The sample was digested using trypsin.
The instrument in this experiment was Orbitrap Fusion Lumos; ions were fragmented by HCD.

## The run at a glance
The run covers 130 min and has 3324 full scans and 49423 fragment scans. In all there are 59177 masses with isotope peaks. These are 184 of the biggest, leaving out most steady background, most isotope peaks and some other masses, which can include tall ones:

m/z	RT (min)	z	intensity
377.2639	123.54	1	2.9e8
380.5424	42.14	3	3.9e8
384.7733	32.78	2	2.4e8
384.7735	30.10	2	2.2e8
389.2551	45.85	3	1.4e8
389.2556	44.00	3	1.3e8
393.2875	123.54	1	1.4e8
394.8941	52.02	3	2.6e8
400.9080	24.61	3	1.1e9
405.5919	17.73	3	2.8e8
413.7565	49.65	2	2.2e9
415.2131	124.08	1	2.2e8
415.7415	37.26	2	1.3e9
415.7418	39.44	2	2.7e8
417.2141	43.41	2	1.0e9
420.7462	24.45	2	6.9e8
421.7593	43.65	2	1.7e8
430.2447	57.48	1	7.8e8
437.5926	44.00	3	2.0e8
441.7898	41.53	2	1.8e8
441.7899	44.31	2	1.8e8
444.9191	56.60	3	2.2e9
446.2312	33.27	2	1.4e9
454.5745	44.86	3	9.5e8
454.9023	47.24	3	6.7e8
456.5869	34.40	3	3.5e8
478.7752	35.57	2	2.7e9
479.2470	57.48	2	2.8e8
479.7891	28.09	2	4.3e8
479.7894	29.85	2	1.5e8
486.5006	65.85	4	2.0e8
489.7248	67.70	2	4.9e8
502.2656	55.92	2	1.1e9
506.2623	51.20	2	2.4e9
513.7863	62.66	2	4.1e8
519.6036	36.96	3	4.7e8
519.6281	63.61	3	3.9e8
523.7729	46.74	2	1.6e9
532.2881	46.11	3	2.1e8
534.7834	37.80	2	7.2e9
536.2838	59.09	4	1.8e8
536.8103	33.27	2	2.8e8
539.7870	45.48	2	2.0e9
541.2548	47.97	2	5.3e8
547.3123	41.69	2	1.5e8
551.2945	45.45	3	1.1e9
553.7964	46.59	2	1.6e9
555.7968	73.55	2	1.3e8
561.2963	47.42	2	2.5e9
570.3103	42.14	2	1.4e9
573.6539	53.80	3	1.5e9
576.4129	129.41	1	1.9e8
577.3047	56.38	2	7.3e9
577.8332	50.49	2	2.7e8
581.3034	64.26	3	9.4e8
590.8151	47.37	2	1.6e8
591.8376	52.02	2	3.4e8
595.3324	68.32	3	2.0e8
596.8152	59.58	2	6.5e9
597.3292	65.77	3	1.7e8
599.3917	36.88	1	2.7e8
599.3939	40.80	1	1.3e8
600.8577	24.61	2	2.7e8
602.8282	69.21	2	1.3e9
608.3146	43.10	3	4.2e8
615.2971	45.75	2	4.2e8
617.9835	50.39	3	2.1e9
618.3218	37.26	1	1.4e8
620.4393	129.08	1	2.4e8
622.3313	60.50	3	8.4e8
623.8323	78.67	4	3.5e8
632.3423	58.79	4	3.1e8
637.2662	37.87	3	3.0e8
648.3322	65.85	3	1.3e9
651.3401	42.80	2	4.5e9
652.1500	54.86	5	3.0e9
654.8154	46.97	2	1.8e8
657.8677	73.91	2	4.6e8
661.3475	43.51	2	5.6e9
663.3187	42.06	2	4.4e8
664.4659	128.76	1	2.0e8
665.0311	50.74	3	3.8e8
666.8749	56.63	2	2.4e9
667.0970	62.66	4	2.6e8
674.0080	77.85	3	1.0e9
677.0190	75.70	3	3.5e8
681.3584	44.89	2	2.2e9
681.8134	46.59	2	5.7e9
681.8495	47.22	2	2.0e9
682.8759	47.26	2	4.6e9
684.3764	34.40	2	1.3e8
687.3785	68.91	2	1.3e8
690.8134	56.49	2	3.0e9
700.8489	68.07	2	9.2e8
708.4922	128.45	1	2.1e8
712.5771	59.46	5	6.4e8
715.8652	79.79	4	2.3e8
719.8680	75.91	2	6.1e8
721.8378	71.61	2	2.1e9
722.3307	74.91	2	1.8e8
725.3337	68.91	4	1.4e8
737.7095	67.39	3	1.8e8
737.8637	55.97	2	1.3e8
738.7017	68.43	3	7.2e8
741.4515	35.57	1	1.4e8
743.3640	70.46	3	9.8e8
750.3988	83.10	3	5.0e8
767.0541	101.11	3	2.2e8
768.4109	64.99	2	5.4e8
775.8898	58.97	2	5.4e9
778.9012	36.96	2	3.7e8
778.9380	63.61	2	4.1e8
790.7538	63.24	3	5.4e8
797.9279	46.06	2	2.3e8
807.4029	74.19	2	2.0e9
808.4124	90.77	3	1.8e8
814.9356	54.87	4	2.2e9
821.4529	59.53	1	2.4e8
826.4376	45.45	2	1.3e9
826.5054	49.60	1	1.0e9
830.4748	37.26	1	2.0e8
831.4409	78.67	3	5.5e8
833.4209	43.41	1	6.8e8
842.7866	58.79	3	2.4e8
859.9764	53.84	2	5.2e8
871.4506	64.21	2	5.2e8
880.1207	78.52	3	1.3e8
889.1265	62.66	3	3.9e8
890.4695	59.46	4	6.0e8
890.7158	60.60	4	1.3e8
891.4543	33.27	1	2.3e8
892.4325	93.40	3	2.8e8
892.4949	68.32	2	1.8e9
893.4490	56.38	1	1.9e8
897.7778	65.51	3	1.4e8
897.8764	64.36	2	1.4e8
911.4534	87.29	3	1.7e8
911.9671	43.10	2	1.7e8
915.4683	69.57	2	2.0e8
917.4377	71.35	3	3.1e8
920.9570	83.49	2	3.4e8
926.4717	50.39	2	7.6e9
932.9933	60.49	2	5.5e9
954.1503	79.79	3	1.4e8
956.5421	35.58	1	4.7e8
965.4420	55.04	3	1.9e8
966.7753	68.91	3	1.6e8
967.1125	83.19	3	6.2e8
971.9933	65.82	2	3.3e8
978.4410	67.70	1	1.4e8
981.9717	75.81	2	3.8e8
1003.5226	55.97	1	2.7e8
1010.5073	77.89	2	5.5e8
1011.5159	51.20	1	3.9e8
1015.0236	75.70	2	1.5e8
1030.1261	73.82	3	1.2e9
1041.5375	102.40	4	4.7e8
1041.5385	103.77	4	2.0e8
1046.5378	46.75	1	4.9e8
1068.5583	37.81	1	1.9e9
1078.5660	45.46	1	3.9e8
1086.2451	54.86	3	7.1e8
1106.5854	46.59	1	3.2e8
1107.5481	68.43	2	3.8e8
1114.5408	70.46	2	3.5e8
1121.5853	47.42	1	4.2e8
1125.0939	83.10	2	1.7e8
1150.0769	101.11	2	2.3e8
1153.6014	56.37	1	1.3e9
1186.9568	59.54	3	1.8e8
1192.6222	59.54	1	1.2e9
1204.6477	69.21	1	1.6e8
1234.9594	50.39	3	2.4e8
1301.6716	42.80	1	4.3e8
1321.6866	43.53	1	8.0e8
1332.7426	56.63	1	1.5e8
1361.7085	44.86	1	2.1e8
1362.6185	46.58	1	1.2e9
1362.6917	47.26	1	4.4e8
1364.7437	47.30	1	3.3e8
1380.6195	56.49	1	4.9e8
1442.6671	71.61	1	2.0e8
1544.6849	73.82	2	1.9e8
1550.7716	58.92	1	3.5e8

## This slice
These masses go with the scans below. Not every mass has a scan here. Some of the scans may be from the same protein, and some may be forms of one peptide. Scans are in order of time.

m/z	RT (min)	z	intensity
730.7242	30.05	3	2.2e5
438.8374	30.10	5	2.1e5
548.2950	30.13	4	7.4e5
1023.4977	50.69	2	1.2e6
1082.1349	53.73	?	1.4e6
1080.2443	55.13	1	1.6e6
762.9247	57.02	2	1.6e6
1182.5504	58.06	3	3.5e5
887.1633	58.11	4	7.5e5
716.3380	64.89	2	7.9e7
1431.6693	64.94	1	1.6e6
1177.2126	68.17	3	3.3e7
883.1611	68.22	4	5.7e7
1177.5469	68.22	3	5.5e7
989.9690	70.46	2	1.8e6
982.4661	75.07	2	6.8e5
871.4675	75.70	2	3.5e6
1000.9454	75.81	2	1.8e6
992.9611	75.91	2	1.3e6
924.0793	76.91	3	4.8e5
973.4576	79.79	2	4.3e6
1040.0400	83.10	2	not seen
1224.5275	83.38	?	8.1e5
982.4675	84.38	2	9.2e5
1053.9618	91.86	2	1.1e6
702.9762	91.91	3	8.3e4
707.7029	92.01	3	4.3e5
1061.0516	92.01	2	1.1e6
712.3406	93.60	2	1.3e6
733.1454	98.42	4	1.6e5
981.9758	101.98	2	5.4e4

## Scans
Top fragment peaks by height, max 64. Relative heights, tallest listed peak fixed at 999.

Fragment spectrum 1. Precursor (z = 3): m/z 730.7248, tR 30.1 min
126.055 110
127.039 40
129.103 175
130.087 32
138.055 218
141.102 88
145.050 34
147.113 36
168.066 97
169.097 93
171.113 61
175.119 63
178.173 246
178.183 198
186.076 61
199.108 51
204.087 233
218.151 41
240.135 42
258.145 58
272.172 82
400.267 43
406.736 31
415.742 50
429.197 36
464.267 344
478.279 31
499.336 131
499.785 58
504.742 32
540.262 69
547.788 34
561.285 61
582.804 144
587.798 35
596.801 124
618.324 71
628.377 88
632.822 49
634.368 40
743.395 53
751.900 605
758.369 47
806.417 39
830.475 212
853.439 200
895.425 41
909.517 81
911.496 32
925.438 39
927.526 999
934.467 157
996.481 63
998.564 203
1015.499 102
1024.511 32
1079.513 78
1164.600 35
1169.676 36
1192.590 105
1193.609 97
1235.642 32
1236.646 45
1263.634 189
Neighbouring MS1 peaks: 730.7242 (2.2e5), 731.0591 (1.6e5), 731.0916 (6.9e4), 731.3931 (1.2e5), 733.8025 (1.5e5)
Putative peptide: APVTHKGDESGLAPTTEVKPR
Certainty: 0.99
Fragment assignments: 141.102 -> a2, 169.097 -> b2, 171.113 -> GL internal, 175.119 -> y1, 199.108 -> PT internal, 240.135 -> SGL-H2O internal, 258.145 -> SGL internal, 272.172 -> y2, 400.267 -> y3, 406.736 -> y7-H2O++, 415.742 -> y7++, 429.197 -> PTTE internal, 464.267 -> y8++, 499.336 -> y4, 499.785 -> y9++, 540.262 -> b11++, 587.798 -> b12-H2O++, 596.801 -> b12++, 628.377 -> y5, 634.368 -> b6, 806.417 -> b8, 830.475 -> y7, 909.517 -> y8-H2O, 927.526 -> y8, 998.564 -> y9, 1079.513 -> b11, 1164.600 -> a12, 1192.590 -> b12, 1235.642 -> a13, 1236.646 -> a13 isotope, 1263.634 -> b13

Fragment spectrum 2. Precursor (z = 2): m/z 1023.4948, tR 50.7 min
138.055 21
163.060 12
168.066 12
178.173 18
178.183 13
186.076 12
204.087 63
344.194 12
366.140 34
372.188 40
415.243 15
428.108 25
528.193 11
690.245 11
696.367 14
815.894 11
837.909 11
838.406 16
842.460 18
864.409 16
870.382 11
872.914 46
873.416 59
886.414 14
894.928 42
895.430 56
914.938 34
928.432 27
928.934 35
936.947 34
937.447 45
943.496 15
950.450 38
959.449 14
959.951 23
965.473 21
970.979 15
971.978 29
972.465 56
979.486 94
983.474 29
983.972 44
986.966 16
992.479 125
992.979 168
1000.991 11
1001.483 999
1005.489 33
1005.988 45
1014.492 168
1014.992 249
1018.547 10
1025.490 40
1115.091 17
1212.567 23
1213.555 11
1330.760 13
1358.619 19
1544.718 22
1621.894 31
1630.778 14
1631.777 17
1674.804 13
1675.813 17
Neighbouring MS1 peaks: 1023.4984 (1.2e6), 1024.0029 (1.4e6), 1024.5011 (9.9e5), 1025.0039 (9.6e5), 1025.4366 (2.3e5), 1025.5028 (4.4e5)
Putative peptide: KENPNLPAGQENIITAGVK with an iron(III) ion in place of three protons (+52.911 Da) (unlocalised)
Certainty: 0.25
Next best: other [0.75]
Fragment assignments: 344.194 -> a3, 372.188 -> b3, 696.367 -> b6, 837.909 -> y16++, 838.406 -> y16++ isotope, 886.414 -> y17-NH3++, 894.928 -> y17++, 895.430 -> y17++ isotope, 950.450 -> b18++, 959.449 -> y18++, 959.951 -> y18++ isotope, 1014.492 -> prec-H2O++, 1014.992 -> prec-NH3++, 1674.804 -> y16, 1675.813 -> y16 isotope

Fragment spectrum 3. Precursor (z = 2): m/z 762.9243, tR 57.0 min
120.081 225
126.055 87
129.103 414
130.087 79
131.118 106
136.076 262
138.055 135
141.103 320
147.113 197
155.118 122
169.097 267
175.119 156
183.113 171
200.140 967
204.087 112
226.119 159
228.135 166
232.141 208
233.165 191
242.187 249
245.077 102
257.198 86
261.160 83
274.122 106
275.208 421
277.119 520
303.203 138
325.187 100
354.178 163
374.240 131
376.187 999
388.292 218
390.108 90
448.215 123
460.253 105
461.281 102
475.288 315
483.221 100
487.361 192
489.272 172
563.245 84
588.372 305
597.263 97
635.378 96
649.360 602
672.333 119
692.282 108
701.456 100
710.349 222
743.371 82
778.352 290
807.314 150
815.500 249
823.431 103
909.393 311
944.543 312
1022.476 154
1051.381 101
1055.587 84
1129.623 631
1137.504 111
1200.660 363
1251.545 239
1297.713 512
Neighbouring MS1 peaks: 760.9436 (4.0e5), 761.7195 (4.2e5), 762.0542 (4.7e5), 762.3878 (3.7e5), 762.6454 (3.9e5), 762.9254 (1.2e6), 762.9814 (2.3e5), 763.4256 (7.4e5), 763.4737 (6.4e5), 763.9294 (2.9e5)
Putative peptide: NLPAGQENIITAGVK
Certainty: 0.99
Fragment assignments: 129.103 -> y1-H2O, 130.087 -> y1-NH3, 147.113 -> y1, 200.140 -> a2, 226.119 -> PAG internal, 228.135 -> b2, 303.203 -> y3, 325.187 -> b3, 354.178 -> PAGQ internal, 374.240 -> y4, 475.288 -> y5, 483.221 -> PAGQE internal, 588.372 -> y6, 597.263 -> PAGQEN internal, 649.360 -> y13++, 701.456 -> y7, 710.349 -> b7, 815.500 -> y8, 944.543 -> y9, 1129.623 -> y11, 1200.660 -> y12, 1297.713 -> y13

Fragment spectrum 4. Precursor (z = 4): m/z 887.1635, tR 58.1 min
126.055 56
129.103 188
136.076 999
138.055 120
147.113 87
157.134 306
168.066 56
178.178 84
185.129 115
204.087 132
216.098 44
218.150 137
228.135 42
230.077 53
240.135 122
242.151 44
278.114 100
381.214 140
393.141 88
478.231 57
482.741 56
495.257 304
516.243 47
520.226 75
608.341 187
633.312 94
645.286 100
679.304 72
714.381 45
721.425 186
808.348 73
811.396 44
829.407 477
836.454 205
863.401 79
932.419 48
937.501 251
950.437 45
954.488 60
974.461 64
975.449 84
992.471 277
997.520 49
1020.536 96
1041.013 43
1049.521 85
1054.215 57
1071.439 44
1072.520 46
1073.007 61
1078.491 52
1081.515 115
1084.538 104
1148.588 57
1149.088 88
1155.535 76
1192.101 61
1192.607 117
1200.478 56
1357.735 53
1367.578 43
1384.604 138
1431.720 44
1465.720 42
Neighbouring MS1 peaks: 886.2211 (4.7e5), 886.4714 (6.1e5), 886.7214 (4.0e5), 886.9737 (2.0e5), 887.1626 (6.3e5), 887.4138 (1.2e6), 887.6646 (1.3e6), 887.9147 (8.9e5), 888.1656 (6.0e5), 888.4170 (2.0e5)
Putative peptide: AIEKGTNDYYNDPNGNHLTESQM[Oxidation]TDLINYAK
Certainty: 0.99
Fragment assignments: 129.103 -> y1-H2O, 136.076 -> imm. Y, 147.113 -> y1, 157.134 -> a2, 185.129 -> b2, 216.098 -> TN internal, 218.150 -> y2, 228.135 -> IN internal, 230.077 -> ND internal, 278.114 -> YN internal, 381.214 -> y3, 393.141 -> NDY internal, 478.231 -> y4-NH3, 495.257 -> y4, 520.226 -> PNGNH internal, 608.341 -> y5, 633.312 -> PNGNHL internal, 714.381 -> b7, 721.425 -> y6, 811.396 -> b8-H2O, 829.407 -> b8, 836.454 -> y7, 937.501 -> y8, 974.461 -> b9-H2O, 975.449 -> b9-NH3, 992.471 -> b9, 1020.536 -> y9-CH4SO, 1049.521 -> y19-CH4SO++, 1073.007 -> y19-NH3++, 1081.515 -> y19++, 1084.538 -> y9, 1155.535 -> b10, 1367.578 -> b12-NH3, 1384.604 -> b12, 1465.720 -> y13-CH4SO

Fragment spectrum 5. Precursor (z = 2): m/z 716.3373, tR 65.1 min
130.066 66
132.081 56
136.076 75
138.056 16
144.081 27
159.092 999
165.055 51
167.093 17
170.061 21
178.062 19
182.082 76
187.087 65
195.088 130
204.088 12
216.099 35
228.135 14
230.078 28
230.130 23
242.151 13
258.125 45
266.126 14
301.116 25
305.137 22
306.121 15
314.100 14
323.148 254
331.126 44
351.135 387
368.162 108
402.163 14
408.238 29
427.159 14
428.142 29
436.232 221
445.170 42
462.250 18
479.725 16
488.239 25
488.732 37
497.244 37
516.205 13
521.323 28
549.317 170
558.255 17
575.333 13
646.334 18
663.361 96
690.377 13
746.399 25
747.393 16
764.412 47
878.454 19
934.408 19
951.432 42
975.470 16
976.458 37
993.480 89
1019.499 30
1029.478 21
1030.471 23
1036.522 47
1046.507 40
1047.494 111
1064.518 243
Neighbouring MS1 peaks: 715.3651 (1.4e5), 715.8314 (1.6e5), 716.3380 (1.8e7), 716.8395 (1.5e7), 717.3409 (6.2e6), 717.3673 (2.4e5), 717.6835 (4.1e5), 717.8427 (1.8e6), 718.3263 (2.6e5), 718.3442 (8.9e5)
Putative peptide: GHQILNTNDAWY
Certainty: 0.99
Fragment assignments: 136.076 -> imm. Y, 159.092 -> imm. W, 167.093 -> a2, 182.082 -> y1, 195.088 -> b2, 216.099 -> NT internal, 228.135 -> LN internal, 230.078 -> ND internal, 230.130 -> AW-CO internal, 242.151 -> QI internal, 258.125 -> AW internal, 266.126 -> HQ internal, 301.116 -> NDA internal, 305.137 -> b3-H2O, 306.121 -> b3-NH3, 323.148 -> b3, 331.126 -> TND internal, 368.162 -> y2, 402.163 -> TNDA internal, 408.238 -> a4, 436.232 -> b4, 445.170 -> NTND internal, 488.239 -> b9-H2O++, 488.732 -> b9-NH3++, 497.244 -> b9++, 521.323 -> a5, 549.317 -> b5, 646.334 -> b6-NH3, 663.361 -> b6, 746.399 -> b7-H2O, 764.412 -> b7, 878.454 -> b8, 975.470 -> b9-H2O, 976.458 -> b9-NH3, 993.480 -> b9, 1036.522 -> a10, 1046.507 -> b10-H2O, 1047.494 -> b10-NH3, 1064.518 -> b10

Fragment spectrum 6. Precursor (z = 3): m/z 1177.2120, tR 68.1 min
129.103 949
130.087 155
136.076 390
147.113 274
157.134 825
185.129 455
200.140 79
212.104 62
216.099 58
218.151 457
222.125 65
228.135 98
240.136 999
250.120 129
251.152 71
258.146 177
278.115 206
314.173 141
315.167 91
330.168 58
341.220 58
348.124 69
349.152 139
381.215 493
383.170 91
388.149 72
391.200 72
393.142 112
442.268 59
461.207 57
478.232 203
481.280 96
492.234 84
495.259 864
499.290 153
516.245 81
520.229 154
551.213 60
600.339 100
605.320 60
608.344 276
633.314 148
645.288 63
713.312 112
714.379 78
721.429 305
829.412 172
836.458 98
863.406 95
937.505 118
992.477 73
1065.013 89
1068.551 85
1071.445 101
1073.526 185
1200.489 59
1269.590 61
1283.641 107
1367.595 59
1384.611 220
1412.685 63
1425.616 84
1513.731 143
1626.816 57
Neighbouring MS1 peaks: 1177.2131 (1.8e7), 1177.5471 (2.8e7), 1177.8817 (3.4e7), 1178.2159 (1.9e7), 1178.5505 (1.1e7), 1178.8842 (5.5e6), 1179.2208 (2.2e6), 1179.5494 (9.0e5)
Compared with scan 4, the neutral mass is about 16.01 Da lighter. The peaks in common include scan 4's y1, y2, y3, y4, y5, y6, y7 and y8. Moved by the same mass, divided by the ion's charge: that scan's y9 to 1068.551, y19++ to 1073.526.
Putative peptide: AIEKGTNDYYNDPNGNHLTESQMTDLINYAK
Certainty: 0.99
Fragment assignments: 129.103 -> y1-H2O, 130.087 -> y1-NH3, 136.076 -> imm. Y, 147.113 -> y1, 157.134 -> a2, 185.129 -> b2, 200.140 -> y2-H2O, 212.104 -> PN internal, 216.099 -> TN internal, 218.151 -> y2, 228.135 -> IN internal, 240.136 -> EK-H2O internal, 250.120 -> YN-CO internal, 251.152 -> HL internal, 258.146 -> EK internal, 278.115 -> YN internal, 314.173 -> b3, 315.167 -> EKG internal, 330.168 -> TDL internal, 341.220 -> LIN internal, 348.124 -> MTD internal, 349.152 -> NYA internal, 381.215 -> y3, 383.170 -> PNGN internal, 388.149 -> GTND internal, 391.200 -> INY internal, 393.142 -> NDY internal, 442.268 -> b4, 461.207 -> MTDL internal, 478.232 -> y4-NH3, 481.280 -> b5-H2O, 495.259 -> y4, 499.290 -> b5, 520.229 -> PNGNH internal, 600.339 -> b6, 608.344 -> y5, 633.314 -> y11-H2O++, 714.379 -> b7, 721.429 -> y6, 829.412 -> b8, 836.458 -> y7, 937.505 -> y8, 992.477 -> b9, 1065.013 -> y19-NH3++, 1068.551 -> y9, 1073.526 -> y19++, 1269.590 -> b11, 1283.641 -> y11, 1367.595 -> b12-NH3, 1384.611 -> b12, 1412.685 -> y12, 1513.731 -> y13, 1626.816 -> y14

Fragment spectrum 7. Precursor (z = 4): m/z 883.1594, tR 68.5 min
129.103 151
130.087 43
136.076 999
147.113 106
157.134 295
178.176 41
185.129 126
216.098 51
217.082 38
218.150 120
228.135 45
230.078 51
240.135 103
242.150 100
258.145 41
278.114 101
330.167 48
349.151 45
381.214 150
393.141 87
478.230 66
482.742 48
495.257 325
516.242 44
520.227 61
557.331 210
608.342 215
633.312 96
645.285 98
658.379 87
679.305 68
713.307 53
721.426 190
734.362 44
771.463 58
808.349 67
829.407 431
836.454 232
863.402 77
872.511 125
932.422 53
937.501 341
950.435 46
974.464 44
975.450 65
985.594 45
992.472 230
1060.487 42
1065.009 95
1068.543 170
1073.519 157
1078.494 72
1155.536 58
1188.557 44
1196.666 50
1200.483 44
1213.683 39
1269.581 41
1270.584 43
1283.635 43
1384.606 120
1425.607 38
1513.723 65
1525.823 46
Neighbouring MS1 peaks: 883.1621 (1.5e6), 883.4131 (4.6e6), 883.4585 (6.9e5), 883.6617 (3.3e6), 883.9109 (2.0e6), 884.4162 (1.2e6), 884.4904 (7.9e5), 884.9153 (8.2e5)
The same neutral mass as scan 6, in a different charge state and at about the same time. Recurring here: scan 6's y5, y6, y7, y8, y9, y11, y13 and y19++.
Putative peptide: AIEKGTNDYYNDPNGNHLTESQMTDLINYAK
Certainty: 0.90
Fragment assignments: 129.103 -> y1-H2O, 130.087 -> y1-NH3, 136.076 -> imm. Y, 147.113 -> y1, 157.134 -> a2, 185.129 -> b2, 216.098 -> TN internal, 217.082 -> ES internal, 218.150 -> y2, 228.135 -> IN internal, 230.078 -> ND internal, 240.135 -> EK-H2O internal, 258.145 -> EK internal, 278.114 -> YN internal, 330.167 -> TDL internal, 349.151 -> NYA internal, 381.214 -> y3, 393.141 -> NDY internal, 478.230 -> y4-NH3, 495.257 -> y4, 520.227 -> PNGNH internal, 608.342 -> y5, 633.312 -> y11-H2O++, 721.426 -> y6, 829.407 -> b8, 836.454 -> y7, 937.501 -> y8, 974.464 -> b9-H2O, 975.450 -> b9-NH3, 992.472 -> b9, 1065.009 -> y19-NH3++, 1068.543 -> y9, 1073.519 -> y19++, 1155.536 -> b10, 1269.581 -> b11, 1270.584 -> b11 isotope, 1283.635 -> y11, 1384.606 -> b12, 1513.723 -> y13

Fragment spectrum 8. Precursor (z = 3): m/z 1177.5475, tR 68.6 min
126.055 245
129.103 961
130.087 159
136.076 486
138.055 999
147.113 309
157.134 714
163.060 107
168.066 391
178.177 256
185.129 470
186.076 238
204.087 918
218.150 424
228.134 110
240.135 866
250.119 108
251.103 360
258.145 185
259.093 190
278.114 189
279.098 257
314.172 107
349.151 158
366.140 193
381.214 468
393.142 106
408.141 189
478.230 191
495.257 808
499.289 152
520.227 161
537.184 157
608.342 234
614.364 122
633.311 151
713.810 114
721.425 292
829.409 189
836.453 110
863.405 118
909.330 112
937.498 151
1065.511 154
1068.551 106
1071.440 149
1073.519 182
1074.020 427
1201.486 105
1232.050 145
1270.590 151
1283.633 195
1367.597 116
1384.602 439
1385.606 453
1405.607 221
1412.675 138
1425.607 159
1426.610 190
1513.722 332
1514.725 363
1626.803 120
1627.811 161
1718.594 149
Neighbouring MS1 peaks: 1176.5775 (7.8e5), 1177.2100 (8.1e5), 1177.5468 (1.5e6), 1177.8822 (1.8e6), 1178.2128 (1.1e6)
Relative to scan 6, the neutral mass is about 1.01 Da heavier. Shared peaks include that scan's y6, y7, y8, y9, y11, y12, y13 and y14.
Putative peptide: AIEKGTNDYYNDPN[Deamidated]GNHLTESQMTDLINYAK
Certainty: 0.60
Next best: AIEKGTNDYYNDPNGN[Deamidated]HLTESQMTDLINYAK [0.15]; AIEKGTNDYYNDPNGNHLTESQMTDLINYAK isolated at M+1 [0.05]; other [0.20]
Fragment assignments under the best match: 129.103 -> y1-H2O, 130.087 -> y1-NH3, 136.076 -> imm. Y, 147.113 -> y1, 157.134 -> a2, 185.129 -> b2, 218.150 -> y2, 228.134 -> IN internal, 240.135 -> EK-H2O internal, 250.119 -> YN-CO internal, 251.103 -> DY-CO internal, 258.145 -> EK internal, 278.114 -> YN internal, 279.098 -> DY internal, 314.172 -> b3, 349.151 -> NYA internal, 381.214 -> y3, 393.142 -> NDY internal, 478.230 -> y4-NH3, 495.257 -> y4, 499.289 -> b5, 608.342 -> y5, 633.311 -> y11-H2O++, 721.425 -> y6, 829.409 -> b8, 836.453 -> y7, 937.498 -> y8, 1068.551 -> y9, 1232.050 -> b22++, 1283.633 -> y11, 1384.602 -> b12, 1385.606 -> b12 isotope, 1405.607 -> b25++, 1412.675 -> y12, 1513.722 -> y13, 1514.725 -> y13 isotope, 1626.803 -> y14, 1627.811 -> y14 isotope

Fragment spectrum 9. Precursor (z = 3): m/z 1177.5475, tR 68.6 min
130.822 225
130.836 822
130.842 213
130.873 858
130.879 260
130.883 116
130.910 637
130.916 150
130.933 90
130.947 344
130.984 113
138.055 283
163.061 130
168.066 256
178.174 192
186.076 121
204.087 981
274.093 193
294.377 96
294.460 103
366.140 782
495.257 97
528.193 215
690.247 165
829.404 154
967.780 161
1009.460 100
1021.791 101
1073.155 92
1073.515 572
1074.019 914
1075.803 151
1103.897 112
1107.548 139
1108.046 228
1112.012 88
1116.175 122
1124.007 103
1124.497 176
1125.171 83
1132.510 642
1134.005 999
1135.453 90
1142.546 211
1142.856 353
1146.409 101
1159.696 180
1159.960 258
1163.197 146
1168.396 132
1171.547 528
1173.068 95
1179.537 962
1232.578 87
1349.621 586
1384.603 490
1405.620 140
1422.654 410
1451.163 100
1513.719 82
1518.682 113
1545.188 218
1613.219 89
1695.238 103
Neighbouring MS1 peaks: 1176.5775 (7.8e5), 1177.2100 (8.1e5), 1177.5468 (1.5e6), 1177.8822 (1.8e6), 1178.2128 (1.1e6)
Putative peptide: AIEKGTNDYYNDPN[Deamidated]GNHLTESQMTDLINYAK
Certainty: 0.35
Next best: AIEKGTNDYYNDPNGN[Deamidated]HLTESQMTDLINYAK [0.15]; other [0.50]
The site of the modification is ambiguous.
Fragment assignments under the best match: 495.257 -> y4, 829.404 -> b8, 1009.460 -> b18++, 1073.155 -> y28+++, 1074.019 -> y19++, 1116.175 -> y29+++, 1124.497 -> b20++, 1171.547 -> prec-H2O+++, 1179.537 -> y21-H2O++, 1384.603 -> b12, 1405.620 -> b25++, 1513.719 -> y13, 1518.682 -> b27++, 1545.188 -> y27++

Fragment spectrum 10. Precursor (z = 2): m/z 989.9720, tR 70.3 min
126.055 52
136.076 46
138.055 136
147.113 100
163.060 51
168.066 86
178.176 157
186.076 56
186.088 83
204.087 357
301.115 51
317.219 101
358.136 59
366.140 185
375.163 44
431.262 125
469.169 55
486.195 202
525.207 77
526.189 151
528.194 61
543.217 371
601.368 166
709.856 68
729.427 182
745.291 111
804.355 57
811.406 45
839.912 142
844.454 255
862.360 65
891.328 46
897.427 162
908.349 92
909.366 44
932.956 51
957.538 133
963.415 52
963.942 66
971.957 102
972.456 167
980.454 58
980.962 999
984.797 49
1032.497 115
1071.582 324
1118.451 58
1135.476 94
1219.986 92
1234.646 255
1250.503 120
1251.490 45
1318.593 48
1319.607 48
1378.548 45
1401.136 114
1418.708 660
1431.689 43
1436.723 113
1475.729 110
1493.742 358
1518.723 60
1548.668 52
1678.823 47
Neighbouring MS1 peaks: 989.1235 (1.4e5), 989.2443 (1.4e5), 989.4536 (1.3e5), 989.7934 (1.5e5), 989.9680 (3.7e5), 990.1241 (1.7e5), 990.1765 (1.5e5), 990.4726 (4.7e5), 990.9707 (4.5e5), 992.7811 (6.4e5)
Putative peptide: NADGQGW[Oxidation]YNLDQGLNGIK
Certainty: 0.90
Fragment assignments: 136.076 -> imm. Y, 147.113 -> y1, 186.088 -> b2, 301.115 -> b3, 317.219 -> y3, 358.136 -> b4, 431.262 -> y4, 469.169 -> b5-NH3, 486.195 -> b5, 525.207 -> b6-H2O, 526.189 -> b6-NH3, 543.217 -> b6, 601.368 -> y6, 709.856 -> y12-H2O++, 729.427 -> y7, 745.291 -> b7, 811.406 -> y14++, 839.912 -> y15++, 844.454 -> y8, 891.328 -> b8-NH3, 897.427 -> y16++, 908.349 -> b8, 957.538 -> y9, 980.962 -> prec-H2O++, 1071.582 -> y10, 1118.451 -> b10-NH3, 1135.476 -> b10, 1234.646 -> y11, 1250.503 -> b11, 1418.708 -> y12-H2O, 1436.723 -> y12, 1475.729 -> y13-H2O, 1493.742 -> y13, 1548.668 -> b14, 1678.823 -> y15

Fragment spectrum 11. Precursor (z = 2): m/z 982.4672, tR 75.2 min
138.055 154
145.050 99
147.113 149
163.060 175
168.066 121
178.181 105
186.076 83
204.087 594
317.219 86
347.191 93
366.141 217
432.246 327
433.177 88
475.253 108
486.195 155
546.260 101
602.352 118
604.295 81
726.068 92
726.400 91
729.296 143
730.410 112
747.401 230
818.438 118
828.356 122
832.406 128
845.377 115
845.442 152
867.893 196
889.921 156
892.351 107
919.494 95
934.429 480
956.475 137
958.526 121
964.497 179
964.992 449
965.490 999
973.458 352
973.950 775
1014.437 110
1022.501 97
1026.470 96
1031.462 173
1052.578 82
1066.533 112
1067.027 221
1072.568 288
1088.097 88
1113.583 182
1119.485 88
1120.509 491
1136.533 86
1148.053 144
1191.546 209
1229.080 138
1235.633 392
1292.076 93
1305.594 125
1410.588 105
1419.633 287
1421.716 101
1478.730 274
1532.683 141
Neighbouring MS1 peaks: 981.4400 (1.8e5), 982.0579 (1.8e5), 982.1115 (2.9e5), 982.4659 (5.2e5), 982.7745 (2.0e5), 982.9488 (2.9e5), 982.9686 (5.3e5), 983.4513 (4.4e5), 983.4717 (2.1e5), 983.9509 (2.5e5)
Relative to scan 10, the neutral mass is about 15.01 Da lighter. Recurring here: scan 10's b5, y1 and y3. Shifted by that mass, divided by the ion's charge: scan 10's y12 to 1421.716, y13 to 1478.730, y15++ to 832.406, y16++ to 889.921.
Putative peptide: NADGQGWYNLDQGLN[Deamidated]GIK
Certainty: 0.99
Fragment assignments: 147.113 -> y1, 317.219 -> y3, 432.246 -> y4, 486.195 -> b5, 602.352 -> y6, 729.296 -> b7, 730.410 -> y7, 832.406 -> y15++, 845.442 -> y8, 889.921 -> y16++, 892.351 -> b8, 958.526 -> y9, 973.458 -> prec-H2O++, 973.950 -> prec-NH3++, 1072.568 -> y10, 1119.485 -> b10, 1235.633 -> y11, 1421.716 -> y12, 1478.730 -> y13, 1532.683 -> b14

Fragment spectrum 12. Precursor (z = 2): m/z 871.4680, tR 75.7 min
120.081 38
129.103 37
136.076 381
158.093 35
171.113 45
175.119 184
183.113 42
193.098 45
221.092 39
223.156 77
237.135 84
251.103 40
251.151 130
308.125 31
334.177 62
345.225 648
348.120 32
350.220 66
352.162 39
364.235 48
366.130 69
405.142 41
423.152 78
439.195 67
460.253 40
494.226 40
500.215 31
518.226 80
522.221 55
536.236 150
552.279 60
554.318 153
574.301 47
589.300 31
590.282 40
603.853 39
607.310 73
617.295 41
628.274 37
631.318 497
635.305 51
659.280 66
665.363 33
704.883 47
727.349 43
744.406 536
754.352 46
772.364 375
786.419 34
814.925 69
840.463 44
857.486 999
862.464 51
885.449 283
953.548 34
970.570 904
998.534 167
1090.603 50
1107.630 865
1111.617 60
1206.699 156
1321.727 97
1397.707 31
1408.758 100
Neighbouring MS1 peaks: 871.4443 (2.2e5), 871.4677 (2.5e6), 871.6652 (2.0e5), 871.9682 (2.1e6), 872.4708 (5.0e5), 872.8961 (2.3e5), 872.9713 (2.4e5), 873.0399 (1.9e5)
Putative peptide: LGYSDVHLLLGNDGLR
Certainty: 0.99
Fragment assignments: 136.076 -> imm. Y, 158.093 -> y1-NH3, 171.113 -> b2, 175.119 -> y1, 193.098 -> GY-CO internal, 221.092 -> GY internal, 223.156 -> HL-CO internal, 237.135 -> VH internal, 251.103 -> YS internal, 251.151 -> HL internal, 308.125 -> GYS internal, 334.177 -> b3, 345.225 -> y3, 348.120 -> YSD-H2O internal, 350.220 -> VHL internal, 352.162 -> DVH internal, 364.235 -> HLL internal, 366.130 -> YSD internal, 423.152 -> GYSD internal, 439.195 -> SDVH internal, 460.253 -> y4, 518.226 -> b5-H2O, 536.236 -> b5, 554.318 -> y10++, 574.301 -> y5, 603.853 -> y11++, 607.310 -> a6, 617.295 -> b6-H2O, 631.318 -> y6, 635.305 -> b6, 704.883 -> y13++, 744.406 -> y7, 754.352 -> b7-H2O, 772.364 -> b7, 786.419 -> y14++, 814.925 -> y15++, 840.463 -> y8-NH3, 857.486 -> y8, 862.464 -> prec-H2O++, 885.449 -> b8, 953.548 -> y9-NH3, 970.570 -> y9, 998.534 -> b9, 1090.603 -> y10-NH3, 1107.630 -> y10, 1111.617 -> b10, 1206.699 -> y11, 1321.727 -> y12, 1397.707 -> b13, 1408.758 -> y13

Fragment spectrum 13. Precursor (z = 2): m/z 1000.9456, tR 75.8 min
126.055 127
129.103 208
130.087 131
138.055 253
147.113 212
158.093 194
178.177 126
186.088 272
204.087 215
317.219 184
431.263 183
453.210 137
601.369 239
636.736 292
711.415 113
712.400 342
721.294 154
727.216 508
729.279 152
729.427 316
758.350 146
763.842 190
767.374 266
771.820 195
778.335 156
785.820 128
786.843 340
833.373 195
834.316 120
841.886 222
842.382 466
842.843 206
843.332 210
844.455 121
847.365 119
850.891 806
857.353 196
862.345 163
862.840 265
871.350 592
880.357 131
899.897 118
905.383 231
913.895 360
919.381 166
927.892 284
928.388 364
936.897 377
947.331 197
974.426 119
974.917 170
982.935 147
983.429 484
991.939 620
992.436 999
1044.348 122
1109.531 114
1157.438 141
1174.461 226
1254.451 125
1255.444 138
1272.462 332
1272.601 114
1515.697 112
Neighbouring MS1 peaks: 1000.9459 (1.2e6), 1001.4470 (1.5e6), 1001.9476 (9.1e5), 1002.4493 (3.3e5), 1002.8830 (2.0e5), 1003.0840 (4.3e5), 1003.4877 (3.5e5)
Putative peptide: not identified

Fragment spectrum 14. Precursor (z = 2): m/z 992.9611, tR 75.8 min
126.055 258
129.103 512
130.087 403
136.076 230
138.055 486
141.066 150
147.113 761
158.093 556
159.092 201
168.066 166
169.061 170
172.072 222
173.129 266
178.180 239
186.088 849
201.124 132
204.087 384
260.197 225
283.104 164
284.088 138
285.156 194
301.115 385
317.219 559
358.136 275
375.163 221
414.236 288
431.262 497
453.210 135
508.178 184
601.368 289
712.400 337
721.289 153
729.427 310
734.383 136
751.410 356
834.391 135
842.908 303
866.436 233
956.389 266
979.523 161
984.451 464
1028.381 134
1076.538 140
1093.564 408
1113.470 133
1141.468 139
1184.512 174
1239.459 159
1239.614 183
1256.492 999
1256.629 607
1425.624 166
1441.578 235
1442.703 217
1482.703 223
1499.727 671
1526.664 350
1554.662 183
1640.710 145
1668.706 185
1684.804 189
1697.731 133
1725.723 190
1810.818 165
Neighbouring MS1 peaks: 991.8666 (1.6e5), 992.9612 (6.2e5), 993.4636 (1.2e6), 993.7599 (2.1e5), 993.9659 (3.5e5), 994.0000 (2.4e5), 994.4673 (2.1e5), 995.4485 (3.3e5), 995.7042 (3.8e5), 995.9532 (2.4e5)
Against scan 10, this peptide measures about 5.98 Da heavier. Recurring here: that scan's b2, b3, b4, y1, y3, y4, y6 and y7. Moved by the same mass: scan 10's b11 to 1256.492, b14 to 1554.662, y12 to 1442.703, y13 to 1499.727, y15 to 1684.804.
Putative peptide: NADGQGWYNLDQGLNGIK plus a sodium ion in place of a proton (+21.982 Da), site not determined
Certainty: 0.90
Fragment assignments: 129.103 -> y1-H2O, 130.087 -> y1-NH3, 136.076 -> imm. Y, 147.113 -> y1, 158.093 -> a2, 159.092 -> imm. W, 169.061 -> b2-NH3, 172.072 -> NG internal, 186.088 -> b2, 260.197 -> y2, 283.104 -> b3-H2O, 284.088 -> b3-NH3, 285.156 -> GLN internal, 301.115 -> b3, 317.219 -> y3, 358.136 -> b4, 414.236 -> y4-NH3, 431.262 -> y4, 601.368 -> y6, 712.400 -> y7-NH3, 729.427 -> y7, 834.391 -> y15-NH3++, 842.908 -> y15++, 866.436 -> y8, 979.523 -> y9, 984.451 -> prec-NH3++, 1076.538 -> y10-NH3, 1093.564 -> y10, 1239.459 -> b11-NH3, 1256.492 -> b11, 1256.629 -> y11, 1441.578 -> b13, 1442.703 -> y12, 1482.703 -> y13-NH3, 1499.727 -> y13, 1526.664 -> a14, 1554.662 -> b14, 1640.710 -> a15, 1668.706 -> b15, 1684.804 -> y15, 1697.731 -> a16, 1725.723 -> b16

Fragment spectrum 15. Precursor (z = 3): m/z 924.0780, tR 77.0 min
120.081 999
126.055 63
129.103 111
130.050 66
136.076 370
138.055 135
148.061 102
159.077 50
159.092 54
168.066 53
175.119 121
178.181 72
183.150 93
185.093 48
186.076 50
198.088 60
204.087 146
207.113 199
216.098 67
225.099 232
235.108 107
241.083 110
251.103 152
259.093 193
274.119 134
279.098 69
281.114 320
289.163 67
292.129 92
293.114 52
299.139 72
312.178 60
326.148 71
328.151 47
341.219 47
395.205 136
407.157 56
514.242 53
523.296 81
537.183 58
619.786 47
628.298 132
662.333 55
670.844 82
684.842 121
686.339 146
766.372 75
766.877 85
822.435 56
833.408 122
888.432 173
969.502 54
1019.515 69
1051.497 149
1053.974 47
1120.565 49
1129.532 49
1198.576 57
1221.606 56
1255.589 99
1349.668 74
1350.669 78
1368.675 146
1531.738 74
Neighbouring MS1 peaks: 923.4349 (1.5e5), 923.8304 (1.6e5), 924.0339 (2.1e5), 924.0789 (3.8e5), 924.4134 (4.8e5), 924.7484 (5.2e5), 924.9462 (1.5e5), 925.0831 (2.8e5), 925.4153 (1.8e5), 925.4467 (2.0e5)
Putative peptide: SHGLKPMAFNDGIYYNSDTSFGSFD
Certainty: 0.90
Fragment assignments: 120.081 -> imm. F, 136.076 -> imm. Y, 207.113 -> SF-CO internal, 225.099 -> b2, 235.108 -> SF internal, 274.119 -> SFG-H2O internal, 281.114 -> y2, 292.129 -> SFG internal, 395.205 -> b4, 407.157 -> y4-H2O, 523.296 -> b5, 619.786 -> b12-NH3++, 628.298 -> b12++, 684.842 -> b13++, 766.372 -> b14++, 766.877 -> b14++ isotope, 822.435 -> b8, 969.502 -> b9, 1198.576 -> b11, 1255.589 -> b12, 1350.669 -> b13-H2O, 1368.675 -> b13, 1531.738 -> b14

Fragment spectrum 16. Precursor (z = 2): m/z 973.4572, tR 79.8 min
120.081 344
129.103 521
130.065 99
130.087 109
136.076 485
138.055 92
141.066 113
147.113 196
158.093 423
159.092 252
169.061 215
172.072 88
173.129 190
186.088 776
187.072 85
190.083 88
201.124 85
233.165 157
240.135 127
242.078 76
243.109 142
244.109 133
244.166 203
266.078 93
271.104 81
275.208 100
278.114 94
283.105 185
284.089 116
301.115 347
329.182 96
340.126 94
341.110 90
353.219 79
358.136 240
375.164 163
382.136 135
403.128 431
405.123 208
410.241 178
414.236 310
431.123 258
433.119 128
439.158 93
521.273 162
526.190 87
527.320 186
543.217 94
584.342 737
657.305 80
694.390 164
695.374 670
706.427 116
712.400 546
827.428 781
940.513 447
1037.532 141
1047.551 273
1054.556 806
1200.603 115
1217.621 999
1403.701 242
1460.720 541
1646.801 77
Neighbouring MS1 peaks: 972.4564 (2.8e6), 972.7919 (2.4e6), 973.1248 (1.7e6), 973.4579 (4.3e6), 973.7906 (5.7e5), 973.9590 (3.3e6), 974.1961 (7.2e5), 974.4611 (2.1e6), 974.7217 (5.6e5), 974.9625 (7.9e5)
Against scan 11, the neutral mass is about 18.02 Da lighter. Shared peaks include scan 11's y1. Shifted by that mass: scan 11's y4 to 414.236, y6 to 584.342, y7 to 712.400, y8 to 827.428, y9 to 940.513.
Putative peptide: NADGQGWYNLDQGLN[Ammonia-loss]GIK
Certainty: 0.70
Next best: other [0.30]
Fragment assignments: 129.103 -> y1-H2O, 130.087 -> y1-NH3, 136.076 -> imm. Y, 147.113 -> y1, 158.093 -> a2, 159.092 -> imm. W, 169.061 -> b2-NH3, 186.088 -> b2, 187.072 -> AD internal, 243.109 -> GQG internal, 244.109 -> GW internal, 278.114 -> YN internal, 283.105 -> b3-H2O, 284.089 -> b3-NH3, 301.115 -> b3, 340.126 -> b4-H2O, 341.110 -> b4-NH3, 358.136 -> b4, 414.236 -> y4, 526.190 -> b6-NH3, 527.320 -> y5, 543.217 -> b6, 584.342 -> y6, 695.374 -> y7-NH3, 712.400 -> y7, 827.428 -> y8, 940.513 -> y9, 1037.532 -> y10-NH3, 1054.556 -> y10, 1200.603 -> y11-NH3, 1217.621 -> y11, 1403.701 -> y12, 1460.720 -> y13

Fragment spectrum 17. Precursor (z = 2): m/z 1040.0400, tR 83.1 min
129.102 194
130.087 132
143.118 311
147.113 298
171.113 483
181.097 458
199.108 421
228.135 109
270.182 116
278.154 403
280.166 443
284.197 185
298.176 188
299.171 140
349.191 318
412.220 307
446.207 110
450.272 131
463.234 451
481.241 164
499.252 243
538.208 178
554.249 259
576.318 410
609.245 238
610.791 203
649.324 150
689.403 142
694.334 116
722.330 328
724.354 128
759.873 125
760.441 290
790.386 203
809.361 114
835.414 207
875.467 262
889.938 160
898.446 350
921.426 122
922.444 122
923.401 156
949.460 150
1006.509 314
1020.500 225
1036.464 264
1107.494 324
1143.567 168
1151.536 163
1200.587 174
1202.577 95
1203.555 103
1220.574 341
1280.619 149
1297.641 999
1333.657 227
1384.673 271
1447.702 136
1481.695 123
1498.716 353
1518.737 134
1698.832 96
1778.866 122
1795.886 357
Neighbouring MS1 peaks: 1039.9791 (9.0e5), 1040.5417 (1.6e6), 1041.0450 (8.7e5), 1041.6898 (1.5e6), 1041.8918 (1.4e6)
Putative peptide: GLIPTVNSPGHMDAILNAMK
Certainty: 0.99
Fragment assignments: 129.102 -> y1-H2O, 130.087 -> y1-NH3, 143.118 -> a2, 147.113 -> y1, 171.113 -> b2, 181.097 -> PT-H2O internal, 199.108 -> PT internal, 228.135 -> LN internal, 278.154 -> y2, 280.166 -> PTV-H2O internal, 284.197 -> b3, 298.176 -> PTV internal, 299.171 -> LNA internal, 349.191 -> y3, 412.220 -> PTVN internal, 446.207 -> y4-NH3, 463.234 -> y4, 499.252 -> PTVNS internal, 538.208 -> PGHMD internal, 576.318 -> y5, 609.245 -> PGHMDA internal, 649.324 -> y12++, 689.403 -> y6, 760.441 -> y7, 790.386 -> y15-H2O++, 875.467 -> y8, 889.938 -> y17-NH3++, 898.446 -> y17++, 1006.509 -> y9, 1143.567 -> y10, 1200.587 -> y11, 1280.619 -> y12-NH3, 1297.641 -> y12, 1384.673 -> y13, 1481.695 -> y14-NH3, 1498.716 -> y14, 1698.832 -> y16, 1778.866 -> y17-NH3, 1795.886 -> y17

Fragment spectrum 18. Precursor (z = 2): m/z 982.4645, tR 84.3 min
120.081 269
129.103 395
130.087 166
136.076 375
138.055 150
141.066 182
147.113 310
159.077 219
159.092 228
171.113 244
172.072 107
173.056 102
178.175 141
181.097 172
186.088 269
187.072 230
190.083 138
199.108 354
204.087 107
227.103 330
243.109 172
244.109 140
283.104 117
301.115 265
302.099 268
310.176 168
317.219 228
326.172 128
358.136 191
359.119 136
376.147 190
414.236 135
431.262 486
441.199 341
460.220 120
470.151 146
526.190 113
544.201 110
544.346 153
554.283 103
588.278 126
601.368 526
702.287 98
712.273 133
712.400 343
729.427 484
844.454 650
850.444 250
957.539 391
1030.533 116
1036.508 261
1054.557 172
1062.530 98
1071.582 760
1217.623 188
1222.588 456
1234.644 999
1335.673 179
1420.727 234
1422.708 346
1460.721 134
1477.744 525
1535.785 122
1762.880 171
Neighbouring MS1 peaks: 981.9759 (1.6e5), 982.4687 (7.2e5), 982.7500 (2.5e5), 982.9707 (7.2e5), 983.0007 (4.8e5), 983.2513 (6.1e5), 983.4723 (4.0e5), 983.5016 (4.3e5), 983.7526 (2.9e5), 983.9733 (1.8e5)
Against scan 10, the neutral mass is about 15.01 Da lighter. Recurring here: that scan's y3, y4, y6, y7, y8, y9, y10 and y11.
Putative peptide: NADGQ[Deamidated]GWYNLDQGLNGIK
Certainty: 0.55
Next best: N[Deamidated]ADGQGWYNLDQGLNGIK [0.40]
The site of the modification is ambiguous.
Fragment assignments under the best match: 129.103 -> y1-H2O, 130.087 -> y1-NH3, 136.076 -> imm. Y, 147.113 -> y1, 159.077 -> AD-CO internal, 159.092 -> imm. W, 171.113 -> GL internal, 172.072 -> NG internal, 173.056 -> DG internal, 186.088 -> b2, 187.072 -> AD internal, 244.109 -> GW internal, 283.104 -> b3-H2O, 301.115 -> b3, 302.099 -> DGQ[Deamidated] internal, 317.219 -> y3, 358.136 -> b4, 359.119 -> DGQ[Deamidated]G internal, 414.236 -> y4-NH3, 431.262 -> y4, 470.151 -> b5-NH3, 526.190 -> b6-H2O, 544.201 -> b6, 544.346 -> y5, 601.368 -> y6, 712.273 -> b7-H2O, 712.400 -> y7-NH3, 729.427 -> y7, 844.454 -> y8, 957.539 -> y9, 1054.557 -> y10-NH3, 1071.582 -> y10, 1217.623 -> y11-NH3, 1234.644 -> y11, 1420.727 -> y12, 1460.721 -> y13-NH3, 1477.744 -> y13

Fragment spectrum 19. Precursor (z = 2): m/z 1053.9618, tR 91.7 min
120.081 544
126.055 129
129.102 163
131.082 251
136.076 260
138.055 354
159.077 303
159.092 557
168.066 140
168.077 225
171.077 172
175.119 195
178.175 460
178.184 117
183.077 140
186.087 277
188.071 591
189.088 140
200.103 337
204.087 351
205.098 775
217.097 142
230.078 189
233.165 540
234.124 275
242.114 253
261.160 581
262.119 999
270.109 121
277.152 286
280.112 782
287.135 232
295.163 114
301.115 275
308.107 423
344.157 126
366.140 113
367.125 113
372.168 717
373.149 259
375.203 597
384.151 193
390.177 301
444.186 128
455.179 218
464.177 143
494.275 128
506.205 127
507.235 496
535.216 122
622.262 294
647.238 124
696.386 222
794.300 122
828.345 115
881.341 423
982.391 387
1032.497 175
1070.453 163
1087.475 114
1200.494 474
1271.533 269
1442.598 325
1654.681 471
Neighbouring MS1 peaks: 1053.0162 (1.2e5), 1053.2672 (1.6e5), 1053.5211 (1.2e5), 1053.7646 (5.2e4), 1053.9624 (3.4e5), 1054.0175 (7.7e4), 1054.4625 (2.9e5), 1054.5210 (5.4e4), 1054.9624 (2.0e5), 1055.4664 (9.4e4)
Putative peptide: IFNFGTDEYANDATSAQGW
Certainty: 0.90
Fragment assignments: 120.081 -> imm. F, 136.076 -> imm. Y, 159.092 -> imm. W, 205.098 -> y1, 233.165 -> a2, 261.160 -> b2, 262.119 -> y2, 287.135 -> SAQ internal, 301.115 -> AND internal, 344.157 -> SAQG internal, 372.168 -> y3-H2O, 373.149 -> y3-NH3, 375.203 -> b3, 390.177 -> y3, 444.186 -> y4-NH3, 464.177 -> YAND internal, 1070.453 -> b9-NH3, 1087.475 -> b9

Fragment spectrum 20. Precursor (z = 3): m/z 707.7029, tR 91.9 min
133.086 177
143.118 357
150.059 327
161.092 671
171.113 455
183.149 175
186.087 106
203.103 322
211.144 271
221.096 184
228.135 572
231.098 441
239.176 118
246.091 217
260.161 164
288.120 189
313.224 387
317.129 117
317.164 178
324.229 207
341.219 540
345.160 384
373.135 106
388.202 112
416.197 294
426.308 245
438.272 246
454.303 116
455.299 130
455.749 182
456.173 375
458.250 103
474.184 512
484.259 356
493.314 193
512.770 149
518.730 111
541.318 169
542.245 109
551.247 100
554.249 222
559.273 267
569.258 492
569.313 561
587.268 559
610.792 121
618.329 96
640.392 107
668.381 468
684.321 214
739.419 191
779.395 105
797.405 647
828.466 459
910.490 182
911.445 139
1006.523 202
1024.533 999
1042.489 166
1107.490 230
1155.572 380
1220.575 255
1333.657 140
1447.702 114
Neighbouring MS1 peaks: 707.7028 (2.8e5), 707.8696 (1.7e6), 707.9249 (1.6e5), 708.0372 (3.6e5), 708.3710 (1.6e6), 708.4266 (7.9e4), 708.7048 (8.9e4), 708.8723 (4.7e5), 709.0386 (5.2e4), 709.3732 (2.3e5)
Putative peptide: GIGLIPTVNSPGHMDAILNAM
Certainty: 0.90
Fragment assignments: 143.118 -> a2, 150.059 -> y1, 171.113 -> b2, 221.096 -> y2, 228.135 -> b3, 313.224 -> a4, 317.129 -> y3-H2O, 341.219 -> b4, 426.308 -> a5, 454.303 -> b5

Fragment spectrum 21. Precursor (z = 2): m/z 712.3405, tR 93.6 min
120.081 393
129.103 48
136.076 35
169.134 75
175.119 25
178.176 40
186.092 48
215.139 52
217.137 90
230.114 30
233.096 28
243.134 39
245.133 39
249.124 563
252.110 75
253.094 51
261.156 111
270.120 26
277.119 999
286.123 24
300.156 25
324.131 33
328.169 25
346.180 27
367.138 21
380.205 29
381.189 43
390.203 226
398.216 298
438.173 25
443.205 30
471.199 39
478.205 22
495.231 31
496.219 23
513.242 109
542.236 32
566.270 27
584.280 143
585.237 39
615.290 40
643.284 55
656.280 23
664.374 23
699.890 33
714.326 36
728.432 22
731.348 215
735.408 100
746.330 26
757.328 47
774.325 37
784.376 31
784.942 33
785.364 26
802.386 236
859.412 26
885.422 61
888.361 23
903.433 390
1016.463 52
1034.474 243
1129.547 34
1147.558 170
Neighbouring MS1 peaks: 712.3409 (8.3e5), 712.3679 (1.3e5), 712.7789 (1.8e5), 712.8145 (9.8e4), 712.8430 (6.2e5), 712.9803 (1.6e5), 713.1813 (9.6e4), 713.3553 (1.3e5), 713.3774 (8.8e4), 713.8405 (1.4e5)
Putative peptide: FELMTAFADHNK
Certainty: 0.99
Fragment assignments: 120.081 -> imm. F, 129.103 -> y1-H2O, 215.139 -> EL-CO internal, 217.137 -> LM-CO internal, 233.096 -> MT internal, 243.134 -> EL internal, 245.133 -> LM internal, 249.124 -> a2, 252.110 -> HN internal, 253.094 -> DH internal, 261.156 -> y2, 277.119 -> b2, 324.131 -> ADH internal, 328.169 -> LMT-H2O internal, 346.180 -> LMT internal, 367.138 -> DHN internal, 380.205 -> y3-H2O, 381.189 -> y3-NH3, 390.203 -> b3, 398.216 -> y3, 438.173 -> ADHN internal, 471.199 -> FADH internal, 495.231 -> y4-H2O, 496.219 -> y4-NH3, 513.242 -> y4, 566.270 -> y5-H2O, 584.280 -> y5, 714.326 -> y6-NH3, 731.348 -> y6, 784.376 -> y7-H2O, 785.364 -> y7-NH3, 802.386 -> y7, 885.422 -> y8-H2O, 903.433 -> y8, 1016.463 -> y9-H2O, 1034.474 -> y9, 1129.547 -> y10-H2O, 1147.558 -> y10

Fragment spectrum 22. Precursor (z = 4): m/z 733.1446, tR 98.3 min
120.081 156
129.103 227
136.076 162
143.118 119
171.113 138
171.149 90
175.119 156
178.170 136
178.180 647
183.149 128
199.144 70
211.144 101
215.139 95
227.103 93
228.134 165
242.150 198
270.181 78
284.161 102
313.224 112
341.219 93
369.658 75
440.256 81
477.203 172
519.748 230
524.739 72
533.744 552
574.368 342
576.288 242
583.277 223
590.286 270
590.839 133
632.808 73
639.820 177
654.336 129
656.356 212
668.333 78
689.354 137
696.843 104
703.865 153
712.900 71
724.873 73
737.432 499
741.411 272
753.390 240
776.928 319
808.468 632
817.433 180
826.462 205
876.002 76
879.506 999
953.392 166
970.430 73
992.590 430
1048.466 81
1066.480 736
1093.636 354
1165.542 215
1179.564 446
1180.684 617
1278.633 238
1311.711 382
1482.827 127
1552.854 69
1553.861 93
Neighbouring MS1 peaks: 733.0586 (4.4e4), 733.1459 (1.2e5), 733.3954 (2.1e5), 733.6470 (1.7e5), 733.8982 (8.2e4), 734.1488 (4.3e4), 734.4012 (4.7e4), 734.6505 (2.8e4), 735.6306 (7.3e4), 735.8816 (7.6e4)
Putative peptide: LPETGTHDSAGLVVAGLMSTLAAYGLTKR
Certainty: 0.99
Fragment assignments: 136.076 -> imm. Y, 143.118 -> GL-CO internal, 171.113 -> GL internal, 171.149 -> VV-CO internal, 175.119 -> y1, 183.149 -> a2, 199.144 -> VV internal, 211.144 -> b2, 215.139 -> TL internal, 227.103 -> PE internal, 228.134 -> VAG internal, 242.150 -> AGL internal, 270.181 -> GLV internal, 341.219 -> AGLV internal, 440.256 -> y8++, 524.739 -> b11-H2O++, 533.744 -> b11++, 574.368 -> y5, 590.286 -> b12++, 590.839 -> y11++, 639.820 -> b13++, 656.356 -> y12++, 689.354 -> b14++, 712.900 -> y13++, 724.873 -> b15++, 737.432 -> y6, 741.411 -> y14++, 753.390 -> b16++, 776.928 -> y15++, 808.468 -> y7, 826.462 -> y16++, 876.002 -> y17++, 879.506 -> y8, 992.590 -> y9, 1048.466 -> b11-H2O, 1066.480 -> b11, 1093.636 -> y10, 1179.564 -> b12, 1278.633 -> b13, 1311.711 -> y12, 1552.854 -> y15, 1553.861 -> y15 isotope

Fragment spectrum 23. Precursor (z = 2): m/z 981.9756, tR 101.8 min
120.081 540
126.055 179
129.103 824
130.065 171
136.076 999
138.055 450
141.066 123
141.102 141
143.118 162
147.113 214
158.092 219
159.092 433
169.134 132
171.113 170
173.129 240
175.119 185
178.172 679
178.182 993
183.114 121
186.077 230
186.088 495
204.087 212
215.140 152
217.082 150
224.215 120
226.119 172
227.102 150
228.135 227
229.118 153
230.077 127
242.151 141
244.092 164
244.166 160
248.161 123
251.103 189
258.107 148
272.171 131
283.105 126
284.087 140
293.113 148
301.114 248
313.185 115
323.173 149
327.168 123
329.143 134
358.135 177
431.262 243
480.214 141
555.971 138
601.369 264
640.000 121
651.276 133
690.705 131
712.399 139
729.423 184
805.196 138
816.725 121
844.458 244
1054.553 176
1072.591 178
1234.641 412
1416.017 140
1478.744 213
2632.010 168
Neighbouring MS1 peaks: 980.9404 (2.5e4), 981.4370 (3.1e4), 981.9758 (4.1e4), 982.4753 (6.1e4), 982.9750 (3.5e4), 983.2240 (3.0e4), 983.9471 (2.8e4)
Compared with scan 11, this peptide measures about 0.98 Da lighter. Shared peaks include scan 11's y1. Shifted by that mass: scan 11's y4 to 431.262, y6 to 601.369, y7 to 729.423, y8 to 844.458, y11 to 1234.641.
Putative peptide: NADGQGWYNLDQGLNGIK
Certainty: 0.99
Fragment assignments: 129.103 -> y1-H2O, 136.076 -> imm. Y, 147.113 -> y1, 158.092 -> a2, 159.092 -> imm. W, 186.088 -> b2, 244.092 -> ADG internal, 283.105 -> b3-H2O, 284.087 -> b3-NH3, 301.114 -> b3, 358.135 -> b4, 431.262 -> y4, 601.369 -> y6, 712.399 -> y7-NH3, 729.423 -> y7, 844.458 -> y8, 1054.553 -> y10-NH3, 1234.641 -> y11

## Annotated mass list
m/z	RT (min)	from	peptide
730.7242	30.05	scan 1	APVTHKGDESGLAPTTEVKPR
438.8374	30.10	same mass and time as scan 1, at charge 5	APVTHKGDESGLAPTTEVKPR
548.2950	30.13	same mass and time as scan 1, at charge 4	APVTHKGDESGLAPTTEVKPR
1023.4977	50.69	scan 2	KENPNLPAGQENIITAGVK and an iron(III) ion in place of three protons (+52.911 Da), position not fixed by the fragments (only a guess)
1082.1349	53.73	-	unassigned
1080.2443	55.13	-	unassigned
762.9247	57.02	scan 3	NLPAGQENIITAGVK
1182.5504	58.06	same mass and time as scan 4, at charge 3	AIEKGTNDYYNDPNGNHLTESQM[Oxidation]TDLINYAK
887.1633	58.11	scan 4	AIEKGTNDYYNDPNGNHLTESQM[Oxidation]TDLINYAK
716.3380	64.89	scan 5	GHQILNTNDAWY
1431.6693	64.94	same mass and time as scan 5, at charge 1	GHQILNTNDAWY
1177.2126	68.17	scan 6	AIEKGTNDYYNDPNGNHLTESQMTDLINYAK
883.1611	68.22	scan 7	AIEKGTNDYYNDPNGNHLTESQMTDLINYAK
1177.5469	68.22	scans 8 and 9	AIEKGTNDYYNDPN[Deamidated]GNHLTESQMTDLINYAK (modification uncertain)
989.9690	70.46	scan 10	NADGQGW[Oxidation]YNLDQGLNGIK
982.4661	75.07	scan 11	NADGQGWYNLDQGLN[Deamidated]GIK
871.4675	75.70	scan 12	LGYSDVHLLLGNDGLR
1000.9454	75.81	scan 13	unassigned
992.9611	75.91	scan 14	NADGQGWYNLDQGLNGIK + a sodium ion in place of a proton (+21.982 Da) (site open)
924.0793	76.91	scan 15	SHGLKPMAFNDGIYYNSDTSFGSFD
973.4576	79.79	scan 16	NADGQGWYNLDQGLN[Ammonia-loss]GIK (uncertain)
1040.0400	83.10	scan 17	GLIPTVNSPGHMDAILNAMK
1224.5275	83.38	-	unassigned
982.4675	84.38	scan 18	NADGQ[Deamidated]GWYNLDQGLNGIK (site uncertain)
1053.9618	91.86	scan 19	IFNFGTDEYANDATSAQGW
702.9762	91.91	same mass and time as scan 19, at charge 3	IFNFGTDEYANDATSAQGW
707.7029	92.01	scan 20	GIGLIPTVNSPGHMDAILNAM
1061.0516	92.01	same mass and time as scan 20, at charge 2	GIGLIPTVNSPGHMDAILNAM
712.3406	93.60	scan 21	FELMTAFADHNK
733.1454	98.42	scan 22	LPETGTHDSAGLVVAGLMSTLAAYGLTKR
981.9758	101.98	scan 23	NADGQGWYNLDQGLNGIK